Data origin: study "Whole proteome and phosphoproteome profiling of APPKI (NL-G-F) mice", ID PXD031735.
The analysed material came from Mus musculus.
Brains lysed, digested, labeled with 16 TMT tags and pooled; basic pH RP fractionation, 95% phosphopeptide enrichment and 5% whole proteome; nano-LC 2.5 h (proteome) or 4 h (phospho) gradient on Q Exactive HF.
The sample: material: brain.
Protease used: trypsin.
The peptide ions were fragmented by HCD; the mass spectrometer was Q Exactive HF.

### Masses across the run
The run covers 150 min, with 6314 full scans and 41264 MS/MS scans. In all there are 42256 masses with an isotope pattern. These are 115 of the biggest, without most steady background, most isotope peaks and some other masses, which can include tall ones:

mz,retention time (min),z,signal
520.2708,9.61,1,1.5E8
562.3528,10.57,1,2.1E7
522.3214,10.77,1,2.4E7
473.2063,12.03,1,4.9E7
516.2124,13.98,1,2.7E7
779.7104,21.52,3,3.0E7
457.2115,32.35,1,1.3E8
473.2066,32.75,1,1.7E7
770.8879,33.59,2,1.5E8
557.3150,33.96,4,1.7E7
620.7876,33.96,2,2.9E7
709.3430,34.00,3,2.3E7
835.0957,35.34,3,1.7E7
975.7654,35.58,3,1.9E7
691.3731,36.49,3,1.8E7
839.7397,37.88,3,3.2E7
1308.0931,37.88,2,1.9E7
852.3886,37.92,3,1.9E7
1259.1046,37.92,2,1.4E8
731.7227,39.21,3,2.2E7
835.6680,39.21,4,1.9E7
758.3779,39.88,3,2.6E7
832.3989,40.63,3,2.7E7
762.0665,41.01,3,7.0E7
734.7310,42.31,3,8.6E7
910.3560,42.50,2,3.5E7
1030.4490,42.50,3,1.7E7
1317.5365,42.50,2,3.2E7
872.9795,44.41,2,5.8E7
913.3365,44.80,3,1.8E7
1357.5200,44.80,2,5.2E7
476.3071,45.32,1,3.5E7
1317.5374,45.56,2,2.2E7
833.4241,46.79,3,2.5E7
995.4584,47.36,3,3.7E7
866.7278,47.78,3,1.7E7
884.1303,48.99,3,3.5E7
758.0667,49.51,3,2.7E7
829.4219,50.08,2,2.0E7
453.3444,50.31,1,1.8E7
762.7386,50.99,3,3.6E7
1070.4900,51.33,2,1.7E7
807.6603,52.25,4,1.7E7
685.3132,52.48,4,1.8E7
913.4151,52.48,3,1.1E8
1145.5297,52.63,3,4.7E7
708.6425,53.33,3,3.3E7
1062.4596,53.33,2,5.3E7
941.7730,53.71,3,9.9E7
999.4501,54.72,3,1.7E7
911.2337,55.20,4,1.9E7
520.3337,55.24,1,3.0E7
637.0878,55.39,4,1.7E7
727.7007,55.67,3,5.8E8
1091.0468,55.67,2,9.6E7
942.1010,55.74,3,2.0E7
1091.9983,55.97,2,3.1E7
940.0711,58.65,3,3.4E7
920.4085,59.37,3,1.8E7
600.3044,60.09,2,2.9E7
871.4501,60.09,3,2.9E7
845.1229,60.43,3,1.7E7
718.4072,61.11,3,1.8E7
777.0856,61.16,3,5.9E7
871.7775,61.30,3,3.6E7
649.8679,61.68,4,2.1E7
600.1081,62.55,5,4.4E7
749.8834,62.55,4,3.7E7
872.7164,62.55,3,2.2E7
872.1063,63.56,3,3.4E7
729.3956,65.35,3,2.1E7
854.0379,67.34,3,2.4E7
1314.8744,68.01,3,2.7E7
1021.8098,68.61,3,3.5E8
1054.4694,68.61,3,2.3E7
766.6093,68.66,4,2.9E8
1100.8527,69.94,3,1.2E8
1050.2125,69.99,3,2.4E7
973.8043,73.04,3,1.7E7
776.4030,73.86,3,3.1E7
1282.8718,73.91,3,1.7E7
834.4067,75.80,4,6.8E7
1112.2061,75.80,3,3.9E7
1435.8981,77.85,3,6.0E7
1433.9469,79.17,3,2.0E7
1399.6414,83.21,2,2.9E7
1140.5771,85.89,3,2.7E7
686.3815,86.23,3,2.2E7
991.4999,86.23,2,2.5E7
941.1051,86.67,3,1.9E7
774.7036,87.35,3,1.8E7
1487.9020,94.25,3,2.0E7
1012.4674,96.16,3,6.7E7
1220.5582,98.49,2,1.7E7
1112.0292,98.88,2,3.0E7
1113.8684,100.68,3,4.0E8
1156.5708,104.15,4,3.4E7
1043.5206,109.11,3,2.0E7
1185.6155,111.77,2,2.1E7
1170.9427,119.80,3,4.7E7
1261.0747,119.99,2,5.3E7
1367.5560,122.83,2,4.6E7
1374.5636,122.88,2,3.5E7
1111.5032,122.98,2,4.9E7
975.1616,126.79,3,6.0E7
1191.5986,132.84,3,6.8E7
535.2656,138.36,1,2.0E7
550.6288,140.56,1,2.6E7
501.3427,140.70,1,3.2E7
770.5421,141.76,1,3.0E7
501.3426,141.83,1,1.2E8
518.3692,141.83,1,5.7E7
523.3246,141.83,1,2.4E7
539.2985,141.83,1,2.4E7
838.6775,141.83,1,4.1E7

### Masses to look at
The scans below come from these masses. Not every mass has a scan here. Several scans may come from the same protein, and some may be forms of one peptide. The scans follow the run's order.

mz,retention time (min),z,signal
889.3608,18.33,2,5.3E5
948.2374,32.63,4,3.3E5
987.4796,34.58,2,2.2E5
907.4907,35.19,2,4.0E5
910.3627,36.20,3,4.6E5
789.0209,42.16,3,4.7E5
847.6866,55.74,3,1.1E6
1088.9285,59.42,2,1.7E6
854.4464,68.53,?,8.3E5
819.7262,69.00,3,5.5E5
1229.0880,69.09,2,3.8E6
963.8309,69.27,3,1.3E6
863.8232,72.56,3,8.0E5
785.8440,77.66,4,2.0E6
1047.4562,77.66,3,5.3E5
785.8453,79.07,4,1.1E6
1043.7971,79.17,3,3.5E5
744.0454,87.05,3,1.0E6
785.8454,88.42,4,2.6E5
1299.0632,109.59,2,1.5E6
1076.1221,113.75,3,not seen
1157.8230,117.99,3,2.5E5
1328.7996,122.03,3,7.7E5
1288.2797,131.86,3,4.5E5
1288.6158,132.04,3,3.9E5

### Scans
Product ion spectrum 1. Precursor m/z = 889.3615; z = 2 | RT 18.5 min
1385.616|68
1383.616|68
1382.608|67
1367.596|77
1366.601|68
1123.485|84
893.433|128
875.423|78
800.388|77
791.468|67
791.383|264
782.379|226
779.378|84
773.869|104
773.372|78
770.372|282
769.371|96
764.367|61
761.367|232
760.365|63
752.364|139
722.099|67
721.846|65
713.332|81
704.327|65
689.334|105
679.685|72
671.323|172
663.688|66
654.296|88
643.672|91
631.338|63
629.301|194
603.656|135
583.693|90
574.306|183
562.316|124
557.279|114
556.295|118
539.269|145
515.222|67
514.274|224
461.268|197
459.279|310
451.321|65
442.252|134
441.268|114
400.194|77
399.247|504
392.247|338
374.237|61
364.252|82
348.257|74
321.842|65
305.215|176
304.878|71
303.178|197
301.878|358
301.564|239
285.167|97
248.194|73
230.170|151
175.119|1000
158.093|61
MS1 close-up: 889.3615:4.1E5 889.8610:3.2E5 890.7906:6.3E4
Rank 1: (+304.21)-SS(+79.97)TS(+79.97)FDDDAGRR - 0.55; alternatively (+304.21)-SST(+79.97)S(+79.97)FDDDAGRR - 0.35; alternatively (+304.21)-SS(+79.97)T(+79.97)SFDDDAGRR - 0.05
Labelled peaks (first sequence): 175.119 y1 | 392.247 b1 | 459.279 y4 | 461.268 b2-H3PO4 | 574.306 y5 | 305.215 whole tag | 671.323 y6-H2O | 442.252 y4-NH3 | 562.316 b3-H3PO4 | 556.295 y5-H2O | 557.279 y5-NH3 | 441.268 y4-H2O | 689.334 y6 | 285.167 AGR internal | 364.252 a1 | 400.194 DAGR internal | 158.093 y1-NH3

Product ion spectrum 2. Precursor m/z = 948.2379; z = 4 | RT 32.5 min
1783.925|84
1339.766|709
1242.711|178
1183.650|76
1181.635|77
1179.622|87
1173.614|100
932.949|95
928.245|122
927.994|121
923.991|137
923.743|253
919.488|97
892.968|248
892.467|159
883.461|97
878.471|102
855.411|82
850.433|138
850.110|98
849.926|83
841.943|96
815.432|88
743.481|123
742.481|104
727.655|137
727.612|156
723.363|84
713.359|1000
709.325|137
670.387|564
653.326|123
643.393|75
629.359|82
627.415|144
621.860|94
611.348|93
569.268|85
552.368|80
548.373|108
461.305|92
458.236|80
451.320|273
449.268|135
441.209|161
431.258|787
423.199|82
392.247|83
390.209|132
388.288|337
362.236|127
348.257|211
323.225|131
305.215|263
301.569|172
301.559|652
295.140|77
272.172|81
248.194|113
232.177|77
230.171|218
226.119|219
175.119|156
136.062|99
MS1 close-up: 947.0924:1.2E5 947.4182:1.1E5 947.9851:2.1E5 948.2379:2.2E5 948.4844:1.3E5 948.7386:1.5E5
Rank 1: (+304.21)-GS(+79.97)PTPSGTRPTTGQATPQSQQPPK(+304.21)PPEQSR picked at isotope +1 - 0.55; alternatively (+304.21)-GSPT(+79.97)PSGTRPTTGQATPQSQQPPK(+304.21)PPEQSR picked at isotope +1 - 0.30
Labelled peaks (first sequence): 713.359 y6 | 431.258 b2-H3PO4 | 1339.766 y9 | 670.387 y9^2 | 305.215 whole tag | 892.968 b16-H3PO4^2 iso1 | 1242.711 y8 | 441.209 PQSQ internal | 892.467 b16-H3PO4^2 | 175.119 y1 | 627.415 PPK(+304.21) internal | 709.325 b4-H2O | 390.209 y3 | 362.236 b1 | 841.943 b15-H3PO4^2 | 932.949 b16-NH3^2 | 621.860 y8^2 | 569.268 PQSQQ internal | 1783.925 b16-H3PO4 | 855.411 b14^2 | 629.359 b4-H3PO4

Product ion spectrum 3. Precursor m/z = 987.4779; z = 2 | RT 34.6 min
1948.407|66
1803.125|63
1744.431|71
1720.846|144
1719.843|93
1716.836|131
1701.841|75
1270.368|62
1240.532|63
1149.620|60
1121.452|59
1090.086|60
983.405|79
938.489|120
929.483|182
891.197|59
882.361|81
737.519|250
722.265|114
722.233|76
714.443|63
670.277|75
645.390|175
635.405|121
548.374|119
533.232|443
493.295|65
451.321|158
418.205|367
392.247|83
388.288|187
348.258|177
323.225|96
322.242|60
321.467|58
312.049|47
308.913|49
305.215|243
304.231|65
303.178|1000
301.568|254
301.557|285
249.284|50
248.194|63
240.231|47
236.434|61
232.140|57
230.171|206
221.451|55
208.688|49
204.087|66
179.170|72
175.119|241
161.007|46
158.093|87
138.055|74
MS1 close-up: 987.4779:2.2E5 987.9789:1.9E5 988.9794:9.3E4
Rank 1: (+304.21)-K(+304.21)SS(+79.97)TSFDDDAGR - 0.60; alternatively (+304.21)-K(+304.21)S(+79.97)STSFDDDAGR - 0.35
Labelled peaks (first sequence): 303.178 y3 | 533.232 y5 | 418.205 y4 | 737.519 b1 | 305.215 whole tag | 175.119 y1 | 938.489 prec-H3PO4^2 | 158.093 y1-NH3 | 882.361 y8 | 983.405 y9 | 232.140 y2

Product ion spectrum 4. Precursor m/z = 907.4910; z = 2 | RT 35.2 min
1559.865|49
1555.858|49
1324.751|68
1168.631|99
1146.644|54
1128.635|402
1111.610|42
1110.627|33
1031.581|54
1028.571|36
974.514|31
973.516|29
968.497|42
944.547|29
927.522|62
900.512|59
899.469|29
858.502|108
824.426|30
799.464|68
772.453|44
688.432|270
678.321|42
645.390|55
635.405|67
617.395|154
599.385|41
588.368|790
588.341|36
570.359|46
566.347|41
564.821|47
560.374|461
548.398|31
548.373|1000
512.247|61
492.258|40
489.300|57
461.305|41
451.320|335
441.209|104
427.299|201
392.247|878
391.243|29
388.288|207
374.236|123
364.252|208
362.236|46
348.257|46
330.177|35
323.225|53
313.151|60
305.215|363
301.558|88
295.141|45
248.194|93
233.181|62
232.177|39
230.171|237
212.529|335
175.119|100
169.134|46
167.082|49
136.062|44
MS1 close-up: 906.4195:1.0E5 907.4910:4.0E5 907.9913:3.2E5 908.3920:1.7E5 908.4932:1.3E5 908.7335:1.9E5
Rank 1: (+304.21)-SPVPSQQAS(+79.97)PK(+304.21) - 0.99
Labelled peaks: 548.373 y2 | 392.247 b1 | 588.368 b3 | 560.374 a3 | 1128.635 y8-H3PO4 | 305.215 whole tag | 451.320 y1 | 688.432 y4-H3PO4 | 364.252 a1 | 617.395 y3-H3PO4 | 858.502 prec-H3PO4^2 | 441.209 PSQQ internal | 1168.631 b9-H3PO4 | 1324.751 y10-H3PO4 | 512.247 PSQQA internal | 313.151 PSQ internal | 900.512 b6 | 489.300 b2 | 1031.581 y7-H3PO4 | 564.821 y8-H3PO4^2 | 570.359 b3-H2O | 295.141 PSQ-H2O internal | 772.453 b5 | 461.305 a2 | 1028.571 b7 | 944.547 y6-H3PO4

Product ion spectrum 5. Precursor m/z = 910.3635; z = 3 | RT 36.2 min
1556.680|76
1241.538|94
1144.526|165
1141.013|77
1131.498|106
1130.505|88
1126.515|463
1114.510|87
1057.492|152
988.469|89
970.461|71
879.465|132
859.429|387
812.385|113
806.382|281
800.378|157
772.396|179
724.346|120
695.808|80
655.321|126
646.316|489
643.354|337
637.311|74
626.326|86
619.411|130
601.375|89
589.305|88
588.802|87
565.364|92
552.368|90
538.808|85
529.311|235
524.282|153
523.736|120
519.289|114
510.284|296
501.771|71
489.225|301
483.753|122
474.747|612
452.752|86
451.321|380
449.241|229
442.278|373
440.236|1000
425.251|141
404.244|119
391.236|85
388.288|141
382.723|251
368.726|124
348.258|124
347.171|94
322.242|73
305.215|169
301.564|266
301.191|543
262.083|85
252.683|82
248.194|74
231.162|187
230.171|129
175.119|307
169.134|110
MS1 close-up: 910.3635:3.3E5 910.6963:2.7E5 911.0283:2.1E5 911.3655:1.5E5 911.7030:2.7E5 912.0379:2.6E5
Rank 1: (+304.21)-RAS(+79.97)YDSVEDS(+79.97)S(+79.97)ESENSPVAR - 0.45; alternatively (+304.21)-RAS(+79.97)YDS(+79.97)VEDSS(+79.97)ESENSPVAR - 0.45; alternatively (+304.21)-RAS(+79.97)YDS(+79.97)VEDS(+79.97)SESENSPVAR - 0.05
Labelled peaks (first sequence): 440.236 b5-H3PO4^2 | 301.191 b3-H3PO4^2 | 859.429 y8 | 442.278 y4 | 643.354 y6 | 175.119 y1 | 489.225 b5^2 | 382.723 b4-H3PO4^2 | 529.311 y5 | 231.162 b1^2 | 772.396 y7 | 305.215 whole tag | 1057.492 y10-H3PO4 | 425.251 y4-NH3 | 879.465 b5-H3PO4 | 655.321 b9-H3PO4^2 | 483.753 b6-H3PO4^2 | 523.736 b6-H2O^2 | 601.375 b3-H3PO4 | 988.469 y9 | 626.326 y6-NH3 | 970.461 y9-H2O

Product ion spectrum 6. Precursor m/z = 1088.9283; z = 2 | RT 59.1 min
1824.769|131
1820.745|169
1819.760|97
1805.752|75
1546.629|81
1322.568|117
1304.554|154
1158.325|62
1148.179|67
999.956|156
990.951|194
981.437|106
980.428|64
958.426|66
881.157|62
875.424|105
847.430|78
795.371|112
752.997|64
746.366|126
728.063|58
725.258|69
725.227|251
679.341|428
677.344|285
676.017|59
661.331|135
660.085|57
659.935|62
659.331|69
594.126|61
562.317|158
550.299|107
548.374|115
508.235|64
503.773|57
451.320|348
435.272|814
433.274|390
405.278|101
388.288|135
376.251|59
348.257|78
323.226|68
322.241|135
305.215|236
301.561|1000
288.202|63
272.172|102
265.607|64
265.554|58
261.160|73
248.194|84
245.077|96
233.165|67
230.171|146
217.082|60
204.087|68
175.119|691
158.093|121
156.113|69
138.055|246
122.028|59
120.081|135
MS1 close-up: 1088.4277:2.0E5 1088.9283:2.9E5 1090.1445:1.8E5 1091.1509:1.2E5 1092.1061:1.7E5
Rank 1: (+304.21)-QEDS(+79.97)QGS(+79.97)GEDEDFIR picked at isotope +1 - 0.99
Labelled peaks: 435.272 y3 | 175.119 y1 | 679.341 y5 | 433.274 b1 | 677.344 b3 | 305.215 whole tag | 562.317 b2 | 661.331 y5-H2O | 120.081 Imm-F | 746.366 b4-H3PO4 | 158.093 y1-NH3 | 550.299 y4 | 981.437 y8 iso1 | 405.278 a1 | 659.331 b3-H2O | 980.428 y8 | 288.202 y2

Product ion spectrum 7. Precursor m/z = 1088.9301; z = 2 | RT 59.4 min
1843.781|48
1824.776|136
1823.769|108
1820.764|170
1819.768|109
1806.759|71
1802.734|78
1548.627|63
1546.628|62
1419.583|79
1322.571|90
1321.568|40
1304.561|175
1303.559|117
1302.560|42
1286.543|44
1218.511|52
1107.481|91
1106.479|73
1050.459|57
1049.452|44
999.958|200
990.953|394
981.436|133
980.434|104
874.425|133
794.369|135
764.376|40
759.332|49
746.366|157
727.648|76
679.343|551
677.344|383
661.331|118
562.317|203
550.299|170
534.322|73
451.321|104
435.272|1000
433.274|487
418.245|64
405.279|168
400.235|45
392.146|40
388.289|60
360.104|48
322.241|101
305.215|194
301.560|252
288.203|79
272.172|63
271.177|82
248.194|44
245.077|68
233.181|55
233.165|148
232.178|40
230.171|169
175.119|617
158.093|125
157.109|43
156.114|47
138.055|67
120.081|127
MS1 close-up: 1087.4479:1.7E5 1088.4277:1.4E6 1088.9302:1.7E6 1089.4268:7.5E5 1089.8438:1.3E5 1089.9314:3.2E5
Rank 1: (+304.21)-QEDS(+79.97)QGS(+79.97)GEDEDFIR picked at isotope +1 - 0.99
Labelled peaks: 435.272 y3 | 175.119 y1 | 679.343 y5 | 433.274 b1 | 677.344 b3 | 562.317 b2 | 305.215 whole tag | 550.299 y4 | 405.279 a1 | 746.366 b4-H3PO4 | 794.369 y6 | 981.436 y8 iso1 | 874.425 b5-H3PO4 | 120.081 Imm-F | 158.093 y1-NH3 | 661.331 y5-H2O | 980.434 y8 | 1107.481 y10-H3PO4 iso1 | 271.177 y2-NH3 | 288.203 y2 | 1106.479 y10-H3PO4 | 534.322 a2 | 245.077 ED internal | 418.245 y3-NH3 | 1050.459 y9-H3PO4 iso1 | 360.104 DED internal | 1049.452 y9-H3PO4 | 157.109 y1-H2O | 392.146 EDF internal

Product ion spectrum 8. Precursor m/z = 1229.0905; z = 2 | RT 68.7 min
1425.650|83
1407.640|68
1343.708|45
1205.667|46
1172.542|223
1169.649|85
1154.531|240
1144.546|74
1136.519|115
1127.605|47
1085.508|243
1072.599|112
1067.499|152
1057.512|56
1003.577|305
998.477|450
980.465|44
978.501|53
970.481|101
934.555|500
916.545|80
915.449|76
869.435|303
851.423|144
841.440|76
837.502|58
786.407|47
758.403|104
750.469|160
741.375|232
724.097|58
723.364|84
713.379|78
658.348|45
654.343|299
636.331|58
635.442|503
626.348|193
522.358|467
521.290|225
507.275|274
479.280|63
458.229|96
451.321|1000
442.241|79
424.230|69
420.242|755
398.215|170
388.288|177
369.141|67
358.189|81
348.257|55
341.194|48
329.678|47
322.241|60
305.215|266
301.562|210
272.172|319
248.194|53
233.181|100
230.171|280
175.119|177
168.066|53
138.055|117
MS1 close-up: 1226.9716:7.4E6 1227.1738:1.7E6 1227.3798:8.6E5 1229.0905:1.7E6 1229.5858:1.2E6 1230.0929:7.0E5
Rank 1: (+304.21)-DSFSQESSPSS(+79.97)PSDLAK(+304.21) - 0.90; alternatively (+304.21)-DSFSQESS(+79.97)PSSPSDLAK(+304.21) - 0.05
Labelled peaks (first sequence): 451.321 y1 | 420.242 b1 | 635.442 y3 | 934.555 y6 | 522.358 y2 | 998.477 b6 | 1003.577 y7-H3PO4 | 869.435 b5 | 654.343 b3 | 507.275 b2 | 305.215 whole tag | 1085.508 b7 | 1154.531 b8-H2O | 741.375 b4 | 1172.542 b8 | 626.348 a3 | 750.469 y4 | 1067.499 b7-H2O | 851.423 b5-H2O | 970.481 y16-H3PO4^2 | 723.364 b4-H2O | 1425.650 b11-H3PO4 | 916.545 y6-H2O | 713.379 a4 | 841.440 a5 | 1144.546 a8 | 479.280 a2 | 837.502 y5 | 636.331 b3-H2O | 1057.512 a7 | 980.465 b6-H2O

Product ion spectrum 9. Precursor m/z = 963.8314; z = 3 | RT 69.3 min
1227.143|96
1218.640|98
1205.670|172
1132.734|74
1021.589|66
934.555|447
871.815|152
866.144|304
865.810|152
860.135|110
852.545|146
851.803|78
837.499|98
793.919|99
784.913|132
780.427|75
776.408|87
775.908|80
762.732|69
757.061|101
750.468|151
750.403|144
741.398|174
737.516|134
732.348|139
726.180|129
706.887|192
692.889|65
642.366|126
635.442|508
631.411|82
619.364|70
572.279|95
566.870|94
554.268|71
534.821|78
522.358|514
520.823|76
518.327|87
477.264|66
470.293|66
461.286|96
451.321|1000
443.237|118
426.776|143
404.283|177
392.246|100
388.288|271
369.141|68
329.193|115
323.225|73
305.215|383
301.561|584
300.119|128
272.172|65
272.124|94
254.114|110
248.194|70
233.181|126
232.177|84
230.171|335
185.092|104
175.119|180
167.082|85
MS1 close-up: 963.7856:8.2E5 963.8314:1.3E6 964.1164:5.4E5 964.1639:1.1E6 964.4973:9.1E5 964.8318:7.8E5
Compared with scan 8, this peptide measures about 432.31 Da heavier. Recurring here: scan 8's y1, y2, y3, y4, y5 and y6. Moved by the same mass: that scan's b1 to 852.545 (b2 here).
Rank 1: (+304.21)-K(+304.21)DS(+79.97)FSQESSPSSPSDLAK(+304.21) - 0.90; alternatively (+304.21)-K(+304.21)DSFS(+79.97)QESSPSSPSDLAK(+304.21) - 0.10
Labelled peaks (first sequence): 451.321 y1 | 522.358 y2 | 635.442 y3 | 934.555 y6 | 305.215 whole tag | 706.887 b7-H3PO4^2 | 1205.670 y9 | 750.468 y4 | 852.545 b2 | 750.403 b8-H3PO4^2 | 426.776 b2^2 | 737.516 b1 | 300.119 PSD internal | 642.366 b6-H3PO4^2 | 254.114 SSP-H2O internal | 185.092 SP internal | 793.919 b9-H3PO4^2 | 837.499 y5 | 461.286 b3-H3PO4^2 | 272.124 SSP internal | 167.082 SP-H2O internal | 534.821 b4-H3PO4^2 | 1021.589 y7

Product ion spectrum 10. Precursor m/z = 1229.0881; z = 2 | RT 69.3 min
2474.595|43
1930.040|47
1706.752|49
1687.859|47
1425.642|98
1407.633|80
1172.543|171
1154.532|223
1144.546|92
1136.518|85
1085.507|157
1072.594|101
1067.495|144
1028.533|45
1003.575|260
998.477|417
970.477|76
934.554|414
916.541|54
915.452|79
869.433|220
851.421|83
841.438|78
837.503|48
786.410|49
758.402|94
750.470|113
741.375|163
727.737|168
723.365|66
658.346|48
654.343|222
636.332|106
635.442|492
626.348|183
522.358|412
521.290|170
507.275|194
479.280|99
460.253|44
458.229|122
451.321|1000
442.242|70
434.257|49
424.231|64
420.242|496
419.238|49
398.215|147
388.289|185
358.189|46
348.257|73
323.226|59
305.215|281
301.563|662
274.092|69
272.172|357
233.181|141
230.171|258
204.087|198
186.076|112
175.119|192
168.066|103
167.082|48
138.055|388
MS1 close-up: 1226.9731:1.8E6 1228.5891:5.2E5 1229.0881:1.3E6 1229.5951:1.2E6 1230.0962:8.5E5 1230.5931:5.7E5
The same precursor as scan 8. The peaks in common include scan 8's b7, b8, y1, y2, y3, y4, y5 and y6.
Rank 1: (+304.21)-DSFSQESSPSS(+79.97)PSDLAK(+304.21) - 0.95
Labelled peaks: 451.321 y1 | 420.242 b1 | 635.442 y3 | 998.477 b6 | 934.554 y6 | 522.358 y2 | 305.215 whole tag | 1003.575 y7-H3PO4 | 1154.532 b8-H2O | 654.343 b3 | 869.433 b5 | 507.275 b2 | 626.348 a3 | 1172.543 b8 | 741.375 b4 | 1085.507 b7 | 1067.495 b7-H2O | 750.470 y4 | 636.332 b3-H2O | 479.280 a2 | 1425.642 b11-H3PO4 | 1144.546 a8 | 851.421 b5-H2O | 841.438 a5 | 970.477 y16-H3PO4^2 | 723.365 b4-H2O | 916.541 y6-H2O | 837.503 y5

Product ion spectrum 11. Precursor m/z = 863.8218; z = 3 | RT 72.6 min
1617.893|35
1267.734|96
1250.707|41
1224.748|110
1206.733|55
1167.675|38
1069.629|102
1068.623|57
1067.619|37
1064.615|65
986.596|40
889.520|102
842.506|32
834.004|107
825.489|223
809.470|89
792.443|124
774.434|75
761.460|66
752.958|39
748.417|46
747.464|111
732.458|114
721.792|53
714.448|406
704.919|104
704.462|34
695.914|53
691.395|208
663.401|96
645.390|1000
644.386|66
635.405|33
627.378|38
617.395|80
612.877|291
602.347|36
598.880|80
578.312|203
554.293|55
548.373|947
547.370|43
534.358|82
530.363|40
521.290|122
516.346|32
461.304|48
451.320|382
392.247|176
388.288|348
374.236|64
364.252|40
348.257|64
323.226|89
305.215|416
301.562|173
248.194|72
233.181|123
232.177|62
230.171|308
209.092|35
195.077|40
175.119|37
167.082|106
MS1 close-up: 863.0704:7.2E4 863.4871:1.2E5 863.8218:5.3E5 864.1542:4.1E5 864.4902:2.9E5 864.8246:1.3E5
Rank 1: (+304.21)-SEGITK(+304.21)PSLQQPS(+79.97)PK(+304.21) - 0.99
Labelled peaks: 548.373 y2 | 305.215 whole tag | 714.448 y4-H3PO4 | 451.320 y1 | 612.877 b6^2 | 825.489 b10^2 | 691.395 b4 | 578.312 b3 | 392.247 b1 | 792.443 b5 | 521.290 b2 | 1224.748 b6 | 704.919 b8^2 | 889.520 b11^2 | 1267.734 y9-H3PO4 | 663.401 a4 | 534.358 TK(+304.21) internal | 617.395 y3-H3PO4 | 774.434 b5-H2O | 761.460 b9^2 | 1206.733 b6-H2O | 554.293 PSLQQ internal | 695.914 b8-H2O^2 | 530.363 y2-H2O | 364.252 a1 | 704.462 GITK(+304.21) internal | 516.346 TK(+304.21)-H2O internal | 842.506 y5-H3PO4

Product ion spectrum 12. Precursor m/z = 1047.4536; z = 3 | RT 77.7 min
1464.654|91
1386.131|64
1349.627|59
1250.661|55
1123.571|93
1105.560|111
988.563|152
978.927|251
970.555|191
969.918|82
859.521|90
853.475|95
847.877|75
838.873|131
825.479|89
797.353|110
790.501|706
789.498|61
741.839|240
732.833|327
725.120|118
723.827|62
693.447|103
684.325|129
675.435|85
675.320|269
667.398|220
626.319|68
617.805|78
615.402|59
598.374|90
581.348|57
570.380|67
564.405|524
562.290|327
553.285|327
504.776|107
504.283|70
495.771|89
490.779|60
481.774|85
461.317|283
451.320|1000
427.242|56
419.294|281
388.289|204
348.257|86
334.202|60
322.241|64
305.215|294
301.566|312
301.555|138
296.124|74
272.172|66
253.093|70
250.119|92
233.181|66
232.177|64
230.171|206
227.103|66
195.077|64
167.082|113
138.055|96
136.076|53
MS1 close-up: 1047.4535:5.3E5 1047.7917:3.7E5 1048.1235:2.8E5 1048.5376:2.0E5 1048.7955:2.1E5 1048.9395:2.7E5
Rank 1: (+304.21)-RHS(+79.97)WHDEDDETFDES(+79.97)PELK(+304.21) - 0.99
Labelled peaks: 451.320 y1 | 790.501 y4 | 564.405 y2 | 553.285 b6-H3PO4^2 | 732.833 b9-H3PO4^2 | 305.215 whole tag | 461.317 b1 | 675.320 b8-H3PO4^2 | 978.927 b13-H3PO4^2 | 667.398 b3-H3PO4 | 988.563 y6-H3PO4 | 838.873 y11-NH3^2 | 1105.560 b6-H3PO4 | 797.353 b10-H3PO4^2 | 693.447 y3 | 853.475 b4-H3PO4 | 1464.654 b9-H3PO4 | 859.521 y5-H3PO4 | 598.374 b2 | 495.771 b5-H3PO4^2 | 675.435 y3-H2O | 617.805 b7-H3PO4^2 | 847.877 b11-H3PO4^2 | 253.093 HD internal | 570.380 a2 | 227.103 PE internal | 334.202 b3-H3PO4^2 | 1349.627 b8-H3PO4 | 581.348 b2-NH3 | 427.242 b4-H3PO4^2 | 1250.661 y8-H3PO4

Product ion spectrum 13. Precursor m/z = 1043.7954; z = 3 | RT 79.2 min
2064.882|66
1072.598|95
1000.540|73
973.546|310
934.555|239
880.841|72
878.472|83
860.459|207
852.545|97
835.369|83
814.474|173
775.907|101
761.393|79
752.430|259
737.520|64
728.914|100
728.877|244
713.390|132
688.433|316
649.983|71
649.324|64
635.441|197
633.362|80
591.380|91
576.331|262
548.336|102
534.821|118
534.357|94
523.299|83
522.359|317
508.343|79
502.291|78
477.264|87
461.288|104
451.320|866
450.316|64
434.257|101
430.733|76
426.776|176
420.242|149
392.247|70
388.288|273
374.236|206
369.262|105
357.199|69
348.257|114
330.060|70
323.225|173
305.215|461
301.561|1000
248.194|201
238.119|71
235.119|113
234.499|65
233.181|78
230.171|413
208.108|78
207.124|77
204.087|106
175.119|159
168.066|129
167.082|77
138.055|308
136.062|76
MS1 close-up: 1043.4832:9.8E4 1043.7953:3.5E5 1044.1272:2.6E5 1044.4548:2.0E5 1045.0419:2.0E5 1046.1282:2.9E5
Rank 1: (+304.21)-K(+304.21)DS(+79.97)FSQES(+79.97)S(+79.97)PSS(+79.97)PSDLAK(+304.21) - 0.30; alternatively (+304.21)-K(+304.21)DS(+79.97)FSQESS(+79.97)PS(+79.97)S(+79.97)PSDLAK(+304.21) - 0.30; alternatively (+304.21)-K(+304.21)DS(+79.97)FS(+79.97)QESS(+79.97)PSS(+79.97)PSDLAK(+304.21) - 0.15; alternatively (+304.21)-K(+304.21)DS(+79.97)FSQES(+79.97)SPS(+79.97)S(+79.97)PSDLAK(+304.21) - 0.10
Labelled peaks (first sequence): 451.320 y1 | 305.215 whole tag | 522.359 y2 | 934.555 y6 | 635.441 y3 | 426.776 b2^2 | 534.821 b4-H3PO4^2 | 369.262 b1^2 | 461.288 b3-H3PO4^2 | 852.545 b2 | 502.291 y7-H3PO4^2 | 737.520 b1

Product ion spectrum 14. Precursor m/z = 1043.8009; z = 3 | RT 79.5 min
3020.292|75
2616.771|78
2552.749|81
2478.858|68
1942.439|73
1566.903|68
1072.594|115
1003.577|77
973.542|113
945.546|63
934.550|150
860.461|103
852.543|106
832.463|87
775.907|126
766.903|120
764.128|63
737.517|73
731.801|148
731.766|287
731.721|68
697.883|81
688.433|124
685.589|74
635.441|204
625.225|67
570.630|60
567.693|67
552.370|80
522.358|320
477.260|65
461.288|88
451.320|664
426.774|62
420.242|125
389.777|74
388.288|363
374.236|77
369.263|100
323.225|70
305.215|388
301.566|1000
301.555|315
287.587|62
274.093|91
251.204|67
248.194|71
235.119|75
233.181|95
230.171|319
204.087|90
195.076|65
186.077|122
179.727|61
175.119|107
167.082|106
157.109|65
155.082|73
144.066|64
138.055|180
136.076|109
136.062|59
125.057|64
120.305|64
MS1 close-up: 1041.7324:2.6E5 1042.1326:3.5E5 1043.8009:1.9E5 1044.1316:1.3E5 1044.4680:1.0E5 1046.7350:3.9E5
Rank 1: (+304.21)-K(+304.21)DS(+79.97)FSQES(+79.97)S(+79.97)PSS(+79.97)PSDLAK(+304.21) - 0.20; alternatively (+304.21)-K(+304.21)DS(+79.97)FSQESS(+79.97)PS(+79.97)S(+79.97)PSDLAK(+304.21) - 0.20; alternatively (+304.21)-K(+304.21)DS(+79.97)FS(+79.97)QESS(+79.97)PSS(+79.97)PSDLAK(+304.21) - 0.10; alternatively (+304.21)-K(+304.21)DS(+79.97)FSQES(+79.97)SPS(+79.97)S(+79.97)PSDLAK(+304.21) - 0.05
Labelled peaks (first sequence): 451.320 y1 | 305.215 whole tag | 522.358 y2 | 635.441 y3 | 934.550 y6 | 852.543 b2 | 369.263 b1^2 | 461.288 b3-H3PO4^2 | 1003.577 y7-H3PO4 | 737.517 b1 | 426.774 b2^2

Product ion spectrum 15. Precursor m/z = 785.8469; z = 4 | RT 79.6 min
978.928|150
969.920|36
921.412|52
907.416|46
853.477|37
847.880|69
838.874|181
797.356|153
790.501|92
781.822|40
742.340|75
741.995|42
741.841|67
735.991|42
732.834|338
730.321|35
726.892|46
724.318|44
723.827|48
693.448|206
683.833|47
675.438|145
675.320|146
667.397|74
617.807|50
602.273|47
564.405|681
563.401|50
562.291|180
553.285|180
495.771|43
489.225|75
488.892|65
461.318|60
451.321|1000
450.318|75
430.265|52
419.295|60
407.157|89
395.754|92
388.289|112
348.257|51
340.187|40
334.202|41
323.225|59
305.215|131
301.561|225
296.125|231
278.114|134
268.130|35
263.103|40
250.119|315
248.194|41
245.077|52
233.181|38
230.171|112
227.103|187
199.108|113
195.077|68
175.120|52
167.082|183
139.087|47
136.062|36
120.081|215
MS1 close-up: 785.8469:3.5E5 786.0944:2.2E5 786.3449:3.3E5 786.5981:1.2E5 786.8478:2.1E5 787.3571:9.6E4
Same neutral mass as scan 12, in a different charge state, but 2 min later. The peaks in common include that scan's b1, y1, y2, y3 and y4.
Rank 1: (+304.21)-RHS(+79.97)WHDEDDETFDES(+79.97)PELK(+304.21) - 0.99
Labelled peaks: 451.321 y1 | 564.405 y2 | 732.834 b9-H3PO4^2 | 120.081 Imm-F | 693.448 y3 | 227.103 PE internal | 838.874 y11-NH3^2 | 553.285 b6-H3PO4^2 | 797.356 b10-H3PO4^2 | 978.928 b13-H3PO4^2 | 675.320 b8-H3PO4^2 | 675.438 y3-H2O | 305.215 whole tag | 199.108 PE-CO internal | 790.501 y4 | 395.754 y4^2 | 667.397 b3-H3PO4 | 847.880 b11-H3PO4^2 | 461.318 b1 | 430.265 y5-H3PO4^2 | 245.077 DE internal | 921.412 b12-H3PO4^2 | 617.807 b7-H3PO4^2 | 602.273 b6^2 | 495.771 b5-H3PO4^2 | 334.202 b3-H3PO4^2 | 340.187 PEL internal | 263.103 FD internal | 781.822 b9^2 | 853.477 b4-H3PO4

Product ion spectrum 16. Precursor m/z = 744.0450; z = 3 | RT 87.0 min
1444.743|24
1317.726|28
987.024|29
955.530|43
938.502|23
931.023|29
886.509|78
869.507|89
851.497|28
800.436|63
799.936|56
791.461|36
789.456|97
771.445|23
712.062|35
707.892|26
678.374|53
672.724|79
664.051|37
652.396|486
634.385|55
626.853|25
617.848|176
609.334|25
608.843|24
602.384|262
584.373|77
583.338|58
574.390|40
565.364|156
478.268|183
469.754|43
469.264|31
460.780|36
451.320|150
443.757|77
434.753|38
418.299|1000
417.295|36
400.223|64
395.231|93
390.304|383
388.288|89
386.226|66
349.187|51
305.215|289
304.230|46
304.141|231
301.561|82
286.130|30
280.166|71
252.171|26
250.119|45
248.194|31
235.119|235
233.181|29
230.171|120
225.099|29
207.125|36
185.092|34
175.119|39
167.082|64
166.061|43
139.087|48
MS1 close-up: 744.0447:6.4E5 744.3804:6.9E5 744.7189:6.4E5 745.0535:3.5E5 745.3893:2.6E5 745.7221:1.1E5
Rank 1: (+304.21)-LPSPT(+79.97)SPLS(+79.97)PHSNK(+304.21) - 0.65; alternatively (+304.21)-LPSPTS(+79.97)PLS(+79.97)PHSNK(+304.21) - 0.30; alternatively (+304.21)-LPS(+79.97)PTSPLS(+79.97)PHSNK(+304.21) - 0.05
Labelled peaks (first sequence): 418.299 b1 | 652.396 y3 | 390.304 a1 | 305.215 whole tag | 602.384 b3 | 235.119 PH internal | 478.268 y6-H3PO4^2 | 565.364 y2 | 451.320 y1 | 789.456 y4 | 395.231 y4^2 | 869.507 b6-H3PO4 | 886.509 y5 | 443.757 y5^2 | 584.373 b3-H2O | 386.226 y4-H2O^2 | 167.082 PS-H2O internal | 583.338 y8-H3PO4^2 | 634.385 y3-H2O | 955.530 y6-H3PO4 | 574.390 a3 | 434.753 y5-H2O^2 | 207.125 PH-CO internal | 185.092 PS internal | 225.099 HS internal | 626.853 y9-H3PO4^2 | 771.445 y4-H2O

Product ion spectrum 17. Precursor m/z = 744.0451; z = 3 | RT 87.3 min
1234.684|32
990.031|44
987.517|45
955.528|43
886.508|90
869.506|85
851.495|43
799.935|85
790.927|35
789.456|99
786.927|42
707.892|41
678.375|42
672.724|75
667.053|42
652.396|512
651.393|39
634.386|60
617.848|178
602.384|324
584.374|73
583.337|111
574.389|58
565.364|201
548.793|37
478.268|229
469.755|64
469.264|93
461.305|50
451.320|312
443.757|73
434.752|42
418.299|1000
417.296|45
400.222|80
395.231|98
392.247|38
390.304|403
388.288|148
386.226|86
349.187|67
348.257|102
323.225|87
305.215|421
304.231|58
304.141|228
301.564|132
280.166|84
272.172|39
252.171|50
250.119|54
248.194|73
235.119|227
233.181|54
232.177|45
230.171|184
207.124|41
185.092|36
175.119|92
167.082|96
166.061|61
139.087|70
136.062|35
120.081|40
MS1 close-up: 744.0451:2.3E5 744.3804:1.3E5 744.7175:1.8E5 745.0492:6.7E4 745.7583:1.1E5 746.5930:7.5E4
Rank 1: (+304.21)-LPSPTS(+79.97)PLS(+79.97)PHSNK(+304.21) - 0.80; alternatively (+304.21)-LPSPT(+79.97)SPLS(+79.97)PHSNK(+304.21) - 0.15
Labelled peaks (first sequence): 418.299 b1 | 652.396 y3 | 305.215 whole tag | 390.304 a1 | 602.384 b3 | 451.320 y1 | 478.268 y6-H3PO4^2 | 235.119 PH internal | 565.364 y2 | 583.337 y8-H3PO4^2 | 789.456 y4 | 395.231 y4^2 | 167.082 PS-H2O internal | 886.508 y5 | 386.226 y4-H2O^2 | 869.506 b6-H3PO4 | 443.757 y5^2 | 584.374 b3-H2O | 634.386 y3-H2O | 574.389 a3 | 955.528 y6-H3PO4 | 434.752 y5-H2O^2 | 207.124 PH-CO internal | 185.092 PS internal

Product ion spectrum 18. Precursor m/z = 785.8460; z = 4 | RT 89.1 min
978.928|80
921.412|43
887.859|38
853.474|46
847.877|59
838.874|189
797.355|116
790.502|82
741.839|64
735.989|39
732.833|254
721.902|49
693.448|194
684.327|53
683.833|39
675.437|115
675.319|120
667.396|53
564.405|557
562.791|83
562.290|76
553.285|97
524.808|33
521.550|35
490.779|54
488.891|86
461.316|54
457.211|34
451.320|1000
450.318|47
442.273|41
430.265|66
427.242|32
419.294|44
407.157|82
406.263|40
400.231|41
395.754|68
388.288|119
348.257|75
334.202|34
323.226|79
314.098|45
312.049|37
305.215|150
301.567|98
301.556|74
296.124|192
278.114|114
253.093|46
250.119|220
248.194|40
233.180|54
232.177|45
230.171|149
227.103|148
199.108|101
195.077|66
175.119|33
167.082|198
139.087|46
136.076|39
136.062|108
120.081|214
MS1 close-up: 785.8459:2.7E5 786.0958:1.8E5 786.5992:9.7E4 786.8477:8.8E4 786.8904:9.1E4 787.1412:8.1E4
Same precursor as scan 15, but 9 min later. Shared peaks include that scan's b1, y1, y2, y3, y4 and y4^2.
Rank 1: (+304.21)-RHS(+79.97)WHDEDDETFDES(+79.97)PELK(+304.21) - 0.99
Labelled peaks: 451.320 y1 | 564.405 y2 | 732.833 b9-H3PO4^2 | 120.081 Imm-F | 693.448 y3 | 838.874 y11-NH3^2 | 305.215 whole tag | 227.103 PE internal | 675.319 b8-H3PO4^2 | 797.355 b10-H3PO4^2 | 675.437 y3-H2O | 199.108 PE-CO internal | 553.285 b6-H3PO4^2 | 790.502 y4 | 978.928 b13-H3PO4^2 | 395.754 y4^2 | 430.265 y5-H3PO4^2 | 847.877 b11-H3PO4^2 | 461.316 b1 | 667.396 b3-H3PO4 | 853.474 b4-H3PO4 | 253.093 HD internal | 921.412 b12-H3PO4^2 | 887.859 b11-H2O^2 | 521.550 b9^3 | 334.202 b3-H3PO4^2 | 427.242 b4-H3PO4^2

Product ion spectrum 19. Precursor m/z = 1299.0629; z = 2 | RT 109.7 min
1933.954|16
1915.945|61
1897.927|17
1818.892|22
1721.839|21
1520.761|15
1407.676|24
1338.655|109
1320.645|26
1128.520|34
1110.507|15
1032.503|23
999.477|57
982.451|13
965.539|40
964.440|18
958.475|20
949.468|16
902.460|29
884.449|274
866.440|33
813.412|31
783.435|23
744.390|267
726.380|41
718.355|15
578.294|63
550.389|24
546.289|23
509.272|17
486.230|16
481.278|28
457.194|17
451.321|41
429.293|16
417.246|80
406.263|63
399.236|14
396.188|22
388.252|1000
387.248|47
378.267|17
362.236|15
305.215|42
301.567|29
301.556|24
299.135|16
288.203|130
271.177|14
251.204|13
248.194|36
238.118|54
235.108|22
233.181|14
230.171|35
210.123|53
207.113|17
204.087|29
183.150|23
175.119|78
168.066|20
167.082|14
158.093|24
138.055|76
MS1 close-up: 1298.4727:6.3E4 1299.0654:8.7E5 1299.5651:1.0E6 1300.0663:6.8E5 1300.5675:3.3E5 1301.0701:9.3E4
Rank 1: (+304.21)-T(+79.97)PPSNLS(+79.97)PIEDAS(+79.97)PTEELR - 0.80; alternatively (+304.21)-TPPS(+79.97)NLS(+79.97)PIEDAS(+79.97)PTEELR - 0.15
Labelled peaks (first sequence): 884.449 y8-H3PO4 | 744.390 y6 | 288.203 y2 | 1338.655 y12-H3PO4 | 417.246 y3 | 175.119 y1 | 999.477 y9-H3PO4 | 305.215 whole tag | 726.380 y6-H2O | 1128.520 y10-H3PO4 | 813.412 y7-H3PO4 | 158.093 y1-NH3 | 546.289 y4 | 783.435 b5-H3PO4 | 396.188 PPSN internal | 509.272 PPSNL internal | 457.194 PTEE internal | 486.230 b1 | 299.135 PSN internal | 399.236 y3-H2O | 271.177 y2-NH3

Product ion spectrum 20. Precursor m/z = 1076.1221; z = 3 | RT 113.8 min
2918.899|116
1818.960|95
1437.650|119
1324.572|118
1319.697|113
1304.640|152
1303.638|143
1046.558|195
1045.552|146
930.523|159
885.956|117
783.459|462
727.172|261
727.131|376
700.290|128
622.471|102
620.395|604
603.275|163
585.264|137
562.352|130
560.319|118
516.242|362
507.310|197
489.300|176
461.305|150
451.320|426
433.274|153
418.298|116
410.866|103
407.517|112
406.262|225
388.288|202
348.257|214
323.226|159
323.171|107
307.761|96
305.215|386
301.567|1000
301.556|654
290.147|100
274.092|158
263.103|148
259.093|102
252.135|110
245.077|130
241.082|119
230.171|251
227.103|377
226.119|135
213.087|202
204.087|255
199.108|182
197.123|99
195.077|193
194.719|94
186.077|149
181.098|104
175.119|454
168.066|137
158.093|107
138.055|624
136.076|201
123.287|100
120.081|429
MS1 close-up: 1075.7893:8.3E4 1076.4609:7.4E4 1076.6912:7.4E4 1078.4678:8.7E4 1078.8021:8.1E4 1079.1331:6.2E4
Rank 1: (+304.21)-TTLYFDEEPELEM(+15.99)ES(+79.97)LTDS(+79.97)PEDR - 0.55; alternatively (+304.21)-TTLYFDEEPELEM(+15.99)ESLT(+79.97)DS(+79.97)PEDR - 0.30
Labelled peaks (first sequence): 620.395 b3 | 783.459 b4 | 175.119 y1 | 120.081 Imm-F | 305.215 whole tag | 516.242 y4 | 406.262 b1 | 136.076 Imm-Y | 507.310 b2 | 489.300 b2-H2O | 930.523 b5 | 1304.640 b8 iso1 | 1045.552 b6 | 1303.638 b8 | 585.264 y5-H3PO4 | 700.290 y6-H3PO4 | 158.093 y1-NH3 | 290.147 y2

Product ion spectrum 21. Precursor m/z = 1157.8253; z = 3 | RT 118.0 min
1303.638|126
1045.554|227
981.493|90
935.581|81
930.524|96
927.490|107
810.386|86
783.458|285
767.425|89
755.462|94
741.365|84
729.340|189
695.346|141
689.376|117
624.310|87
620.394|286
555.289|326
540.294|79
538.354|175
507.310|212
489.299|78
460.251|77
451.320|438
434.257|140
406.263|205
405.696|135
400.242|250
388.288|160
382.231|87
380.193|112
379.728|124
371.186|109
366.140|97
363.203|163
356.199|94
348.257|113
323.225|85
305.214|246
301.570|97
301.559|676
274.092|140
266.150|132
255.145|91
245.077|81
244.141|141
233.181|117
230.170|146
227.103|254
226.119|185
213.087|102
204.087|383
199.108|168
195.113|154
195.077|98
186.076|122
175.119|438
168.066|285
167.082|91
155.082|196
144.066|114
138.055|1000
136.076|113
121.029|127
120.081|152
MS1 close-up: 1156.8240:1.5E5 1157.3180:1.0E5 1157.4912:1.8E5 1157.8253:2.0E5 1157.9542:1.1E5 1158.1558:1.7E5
Rank 1: (+304.21)-TTLYFDEEPELEM(+15.99)ESLTDS(+79.97)PEDRS(+79.97)R picked at isotope +2 - 0.75; alternatively (+304.21)-TTLYFDEEPELEM(+15.99)ESLT(+79.97)DSPEDRS(+79.97)R picked at isotope +2 - 0.10; alternatively (+304.21)-TTLYFDEEPELEM(+15.99)ES(+79.97)LTDSPEDRS(+79.97)R picked at isotope +2 - 0.05
Labelled peaks (first sequence): 175.119 y1 | 620.394 b3 | 783.458 b4 | 400.242 y3-H3PO4 | 305.214 whole tag | 1045.554 b6 | 507.310 b2 | 406.263 b1 | 120.081 Imm-F | 244.141 y2-H3PO4 | 1303.638 b8 | 136.076 Imm-Y | 371.186 y6-H3PO4^2 | 930.524 b5 | 755.462 a4 | 741.365 y6-H3PO4 | 489.299 b2-H2O

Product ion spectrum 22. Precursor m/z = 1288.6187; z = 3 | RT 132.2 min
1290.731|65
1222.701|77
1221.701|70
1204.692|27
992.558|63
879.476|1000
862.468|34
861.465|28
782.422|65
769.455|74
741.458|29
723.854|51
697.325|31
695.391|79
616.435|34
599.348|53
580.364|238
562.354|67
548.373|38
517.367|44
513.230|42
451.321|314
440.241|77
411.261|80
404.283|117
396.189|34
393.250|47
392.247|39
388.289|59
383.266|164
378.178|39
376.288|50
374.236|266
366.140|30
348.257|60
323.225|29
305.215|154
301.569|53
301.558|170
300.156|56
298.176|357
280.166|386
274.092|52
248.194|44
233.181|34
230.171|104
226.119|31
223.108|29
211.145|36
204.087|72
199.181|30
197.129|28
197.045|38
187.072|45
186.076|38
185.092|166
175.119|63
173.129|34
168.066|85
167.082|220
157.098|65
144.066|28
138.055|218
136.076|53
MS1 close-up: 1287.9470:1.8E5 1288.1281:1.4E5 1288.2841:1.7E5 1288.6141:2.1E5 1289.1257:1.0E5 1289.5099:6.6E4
Rank 1: (+304.21)-S(+79.97)PQGLSDTGYSSDGISGSLGEIPS(+79.97)LIPSDEK(+304.21) picked at isotope +2 - 0.20; alternatively (+304.21)-S(+79.97)PQGLSDTGYSSDGISGS(+79.97)LGEIPSLIPSDEK(+304.21) picked at isotope +2 - 0.15; alternatively (+304.21)-S(+79.97)PQGLSDTGYSSDGIS(+79.97)GSLGEIPSLIPSDEK(+304.21) picked at isotope +2 - 0.10; alternatively (+304.21)-S(+79.97)PQGLS(+79.97)DTGYSSDGISGSLGEIPSLIPSDEK(+304.21) picked at isotope +2 - 0.10
Labelled peaks (first sequence): 879.476 y5 | 280.166 IPS-H2O internal | 298.176 IPS internal | 451.321 y1 | 580.364 y2 | 305.215 whole tag | 411.261 LIPS internal | 695.391 y3 | 440.241 y5^2 | 769.455 b5-H3PO4 | 562.354 y2-H2O | 782.422 y4 | 992.558 y6 | 300.156 LGE internal | 599.348 b3-H3PO4 | 136.076 Imm-Y | 862.468 y5-H2O iso1 | 697.325 b3 | 861.465 y5-H2O

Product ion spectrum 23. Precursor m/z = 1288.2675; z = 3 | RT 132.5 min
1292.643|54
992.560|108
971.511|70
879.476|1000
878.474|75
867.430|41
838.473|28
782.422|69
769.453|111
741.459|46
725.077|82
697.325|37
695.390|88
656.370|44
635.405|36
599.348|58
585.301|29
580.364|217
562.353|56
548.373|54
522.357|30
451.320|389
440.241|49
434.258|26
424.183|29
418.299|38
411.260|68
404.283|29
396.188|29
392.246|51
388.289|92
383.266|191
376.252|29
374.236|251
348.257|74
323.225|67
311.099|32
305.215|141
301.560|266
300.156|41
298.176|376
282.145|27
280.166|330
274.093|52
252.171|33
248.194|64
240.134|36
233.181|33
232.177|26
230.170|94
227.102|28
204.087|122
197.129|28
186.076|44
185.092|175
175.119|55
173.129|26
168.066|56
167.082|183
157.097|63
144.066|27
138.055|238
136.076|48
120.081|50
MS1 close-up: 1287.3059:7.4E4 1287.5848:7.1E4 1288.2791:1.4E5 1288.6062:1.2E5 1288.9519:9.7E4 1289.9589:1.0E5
Rank 1: (+304.21)-S(+79.97)PQGLSDTGYSSDGISGSLGEIPS(+79.97)LIPSDEK(+304.21) picked at isotope +1 - 0.25; alternatively (+304.21)-S(+79.97)PQGLSDTGYSSDGISGS(+79.97)LGEIPSLIPSDEK(+304.21) picked at isotope +1 - 0.20; alternatively (+304.21)-S(+79.97)PQGLSDTGYSSDGIS(+79.97)GSLGEIPSLIPSDEK(+304.21) picked at isotope +1 - 0.15; alternatively (+304.21)-S(+79.97)PQGLSDTGYSS(+79.97)DGISGSLGEIPSLIPSDEK(+304.21) picked at isotope +1 - 0.15
Labelled peaks (first sequence): 879.476 y5 | 451.320 y1 | 298.176 IPS internal | 280.166 IPS-H2O internal | 580.364 y2 | 305.215 whole tag | 769.453 b5-H3PO4 | 992.560 y6 | 695.390 y3 | 971.511 b7-H3PO4 | 782.422 y4 | 411.260 LIPS internal | 599.348 b3-H3PO4 | 562.353 y2-H2O | 1292.643 b10-H3PO4 | 440.241 y5^2 | 136.076 Imm-Y | 656.370 b4-H3PO4 | 867.430 b5 | 300.156 LGE internal | 697.325 b3 | 282.145 LGE-H2O internal

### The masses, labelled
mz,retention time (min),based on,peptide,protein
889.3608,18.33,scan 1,(+304.21)-SS(+79.97)TS(+79.97)FDDDAGRR (site uncertain),Pclo
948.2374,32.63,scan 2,(+304.21)-GS(+79.97)PTPSGTRPTTGQATPQSQQPPK(+304.21)PPEQSR picked at isotope +1 (site uncertain),Pclo
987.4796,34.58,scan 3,(+304.21)-K(+304.21)SS(+79.97)TSFDDDAGR (site uncertain),Pclo
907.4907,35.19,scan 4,(+304.21)-SPVPSQQAS(+79.97)PK(+304.21),Pclo
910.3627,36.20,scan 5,(+304.21)-RAS(+79.97)YDSVEDS(+79.97)S(+79.97)ESENSPVAR (site uncertain),Pclo
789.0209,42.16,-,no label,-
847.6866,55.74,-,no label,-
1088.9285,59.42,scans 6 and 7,(+304.21)-QEDS(+79.97)QGS(+79.97)GEDEDFIR picked at isotope +1,Pclo
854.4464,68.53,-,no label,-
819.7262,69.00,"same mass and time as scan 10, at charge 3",(+304.21)-DSFSQESSPSS(+79.97)PSDLAK(+304.21),Pclo
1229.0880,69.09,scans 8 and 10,(+304.21)-DSFSQESSPSS(+79.97)PSDLAK(+304.21),Pclo
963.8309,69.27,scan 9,(+304.21)-K(+304.21)DS(+79.97)FSQESSPSSPSDLAK(+304.21) (site uncertain),Pclo
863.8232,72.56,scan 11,(+304.21)-SEGITK(+304.21)PSLQQPS(+79.97)PK(+304.21),Pclo
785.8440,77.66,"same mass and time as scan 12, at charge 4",(+304.21)-RHS(+79.97)WHDEDDETFDES(+79.97)PELK(+304.21),Pclo
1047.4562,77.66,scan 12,(+304.21)-RHS(+79.97)WHDEDDETFDES(+79.97)PELK(+304.21),Pclo
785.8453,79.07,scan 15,(+304.21)-RHS(+79.97)WHDEDDETFDES(+79.97)PELK(+304.21),Pclo
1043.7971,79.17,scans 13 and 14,(+304.21)-K(+304.21)DS(+79.97)FSQES(+79.97)S(+79.97)PSS(+79.97)PSDLAK(+304.21) (only a guess),"Pclo, if the peptide is right"
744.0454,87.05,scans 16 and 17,(+304.21)-LPSPTS(+79.97)PLS(+79.97)PHSNK(+304.21) (site uncertain),Pclo
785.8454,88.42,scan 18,(+304.21)-RHS(+79.97)WHDEDDETFDES(+79.97)PELK(+304.21),Pclo
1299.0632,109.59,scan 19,(+304.21)-T(+79.97)PPSNLS(+79.97)PIEDAS(+79.97)PTEELR (site uncertain),Pclo (or a close relative)
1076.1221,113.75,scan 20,(+304.21)-TTLYFDEEPELEM(+15.99)ES(+79.97)LTDS(+79.97)PEDR (site uncertain),Pclo
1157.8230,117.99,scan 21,(+304.21)-TTLYFDEEPELEM(+15.99)ESLTDS(+79.97)PEDRS(+79.97)R picked at isotope +2 (site uncertain),Pclo
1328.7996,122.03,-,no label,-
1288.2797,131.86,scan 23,(+304.21)-S(+79.97)PQGLSDTGYSSDGISGSLGEIPS(+79.97)LIPSDEK(+304.21) picked at isotope +1 (only a guess),"Pclo, if the peptide is right"
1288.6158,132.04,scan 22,(+304.21)-S(+79.97)PQGLSDTGYSSDGISGSLGEIPS(+79.97)LIPSDEK(+304.21) picked at isotope +2 (only a guess),"Pclo, if the peptide is right"

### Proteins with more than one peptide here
- Scans 1, 2, 3, 4, 5, 6, 7, 8, 9, 10, 11, 12, 15, 16, 17, 18, 19, 20 and 21: 14 peptides of Protein piccolo (Pclo, Q9QYX7). These scans cover residues 200-214, 617-627, 812-841, 1330-1347, 1442-1461, 1478-1492, 1549-1579, 1624-1648, 1760-1778 and 2487-2500 of its 5068 residues. 1 of the peptides could also come from a close relative. Scans 13, 14, 22 and 23 may belong here too.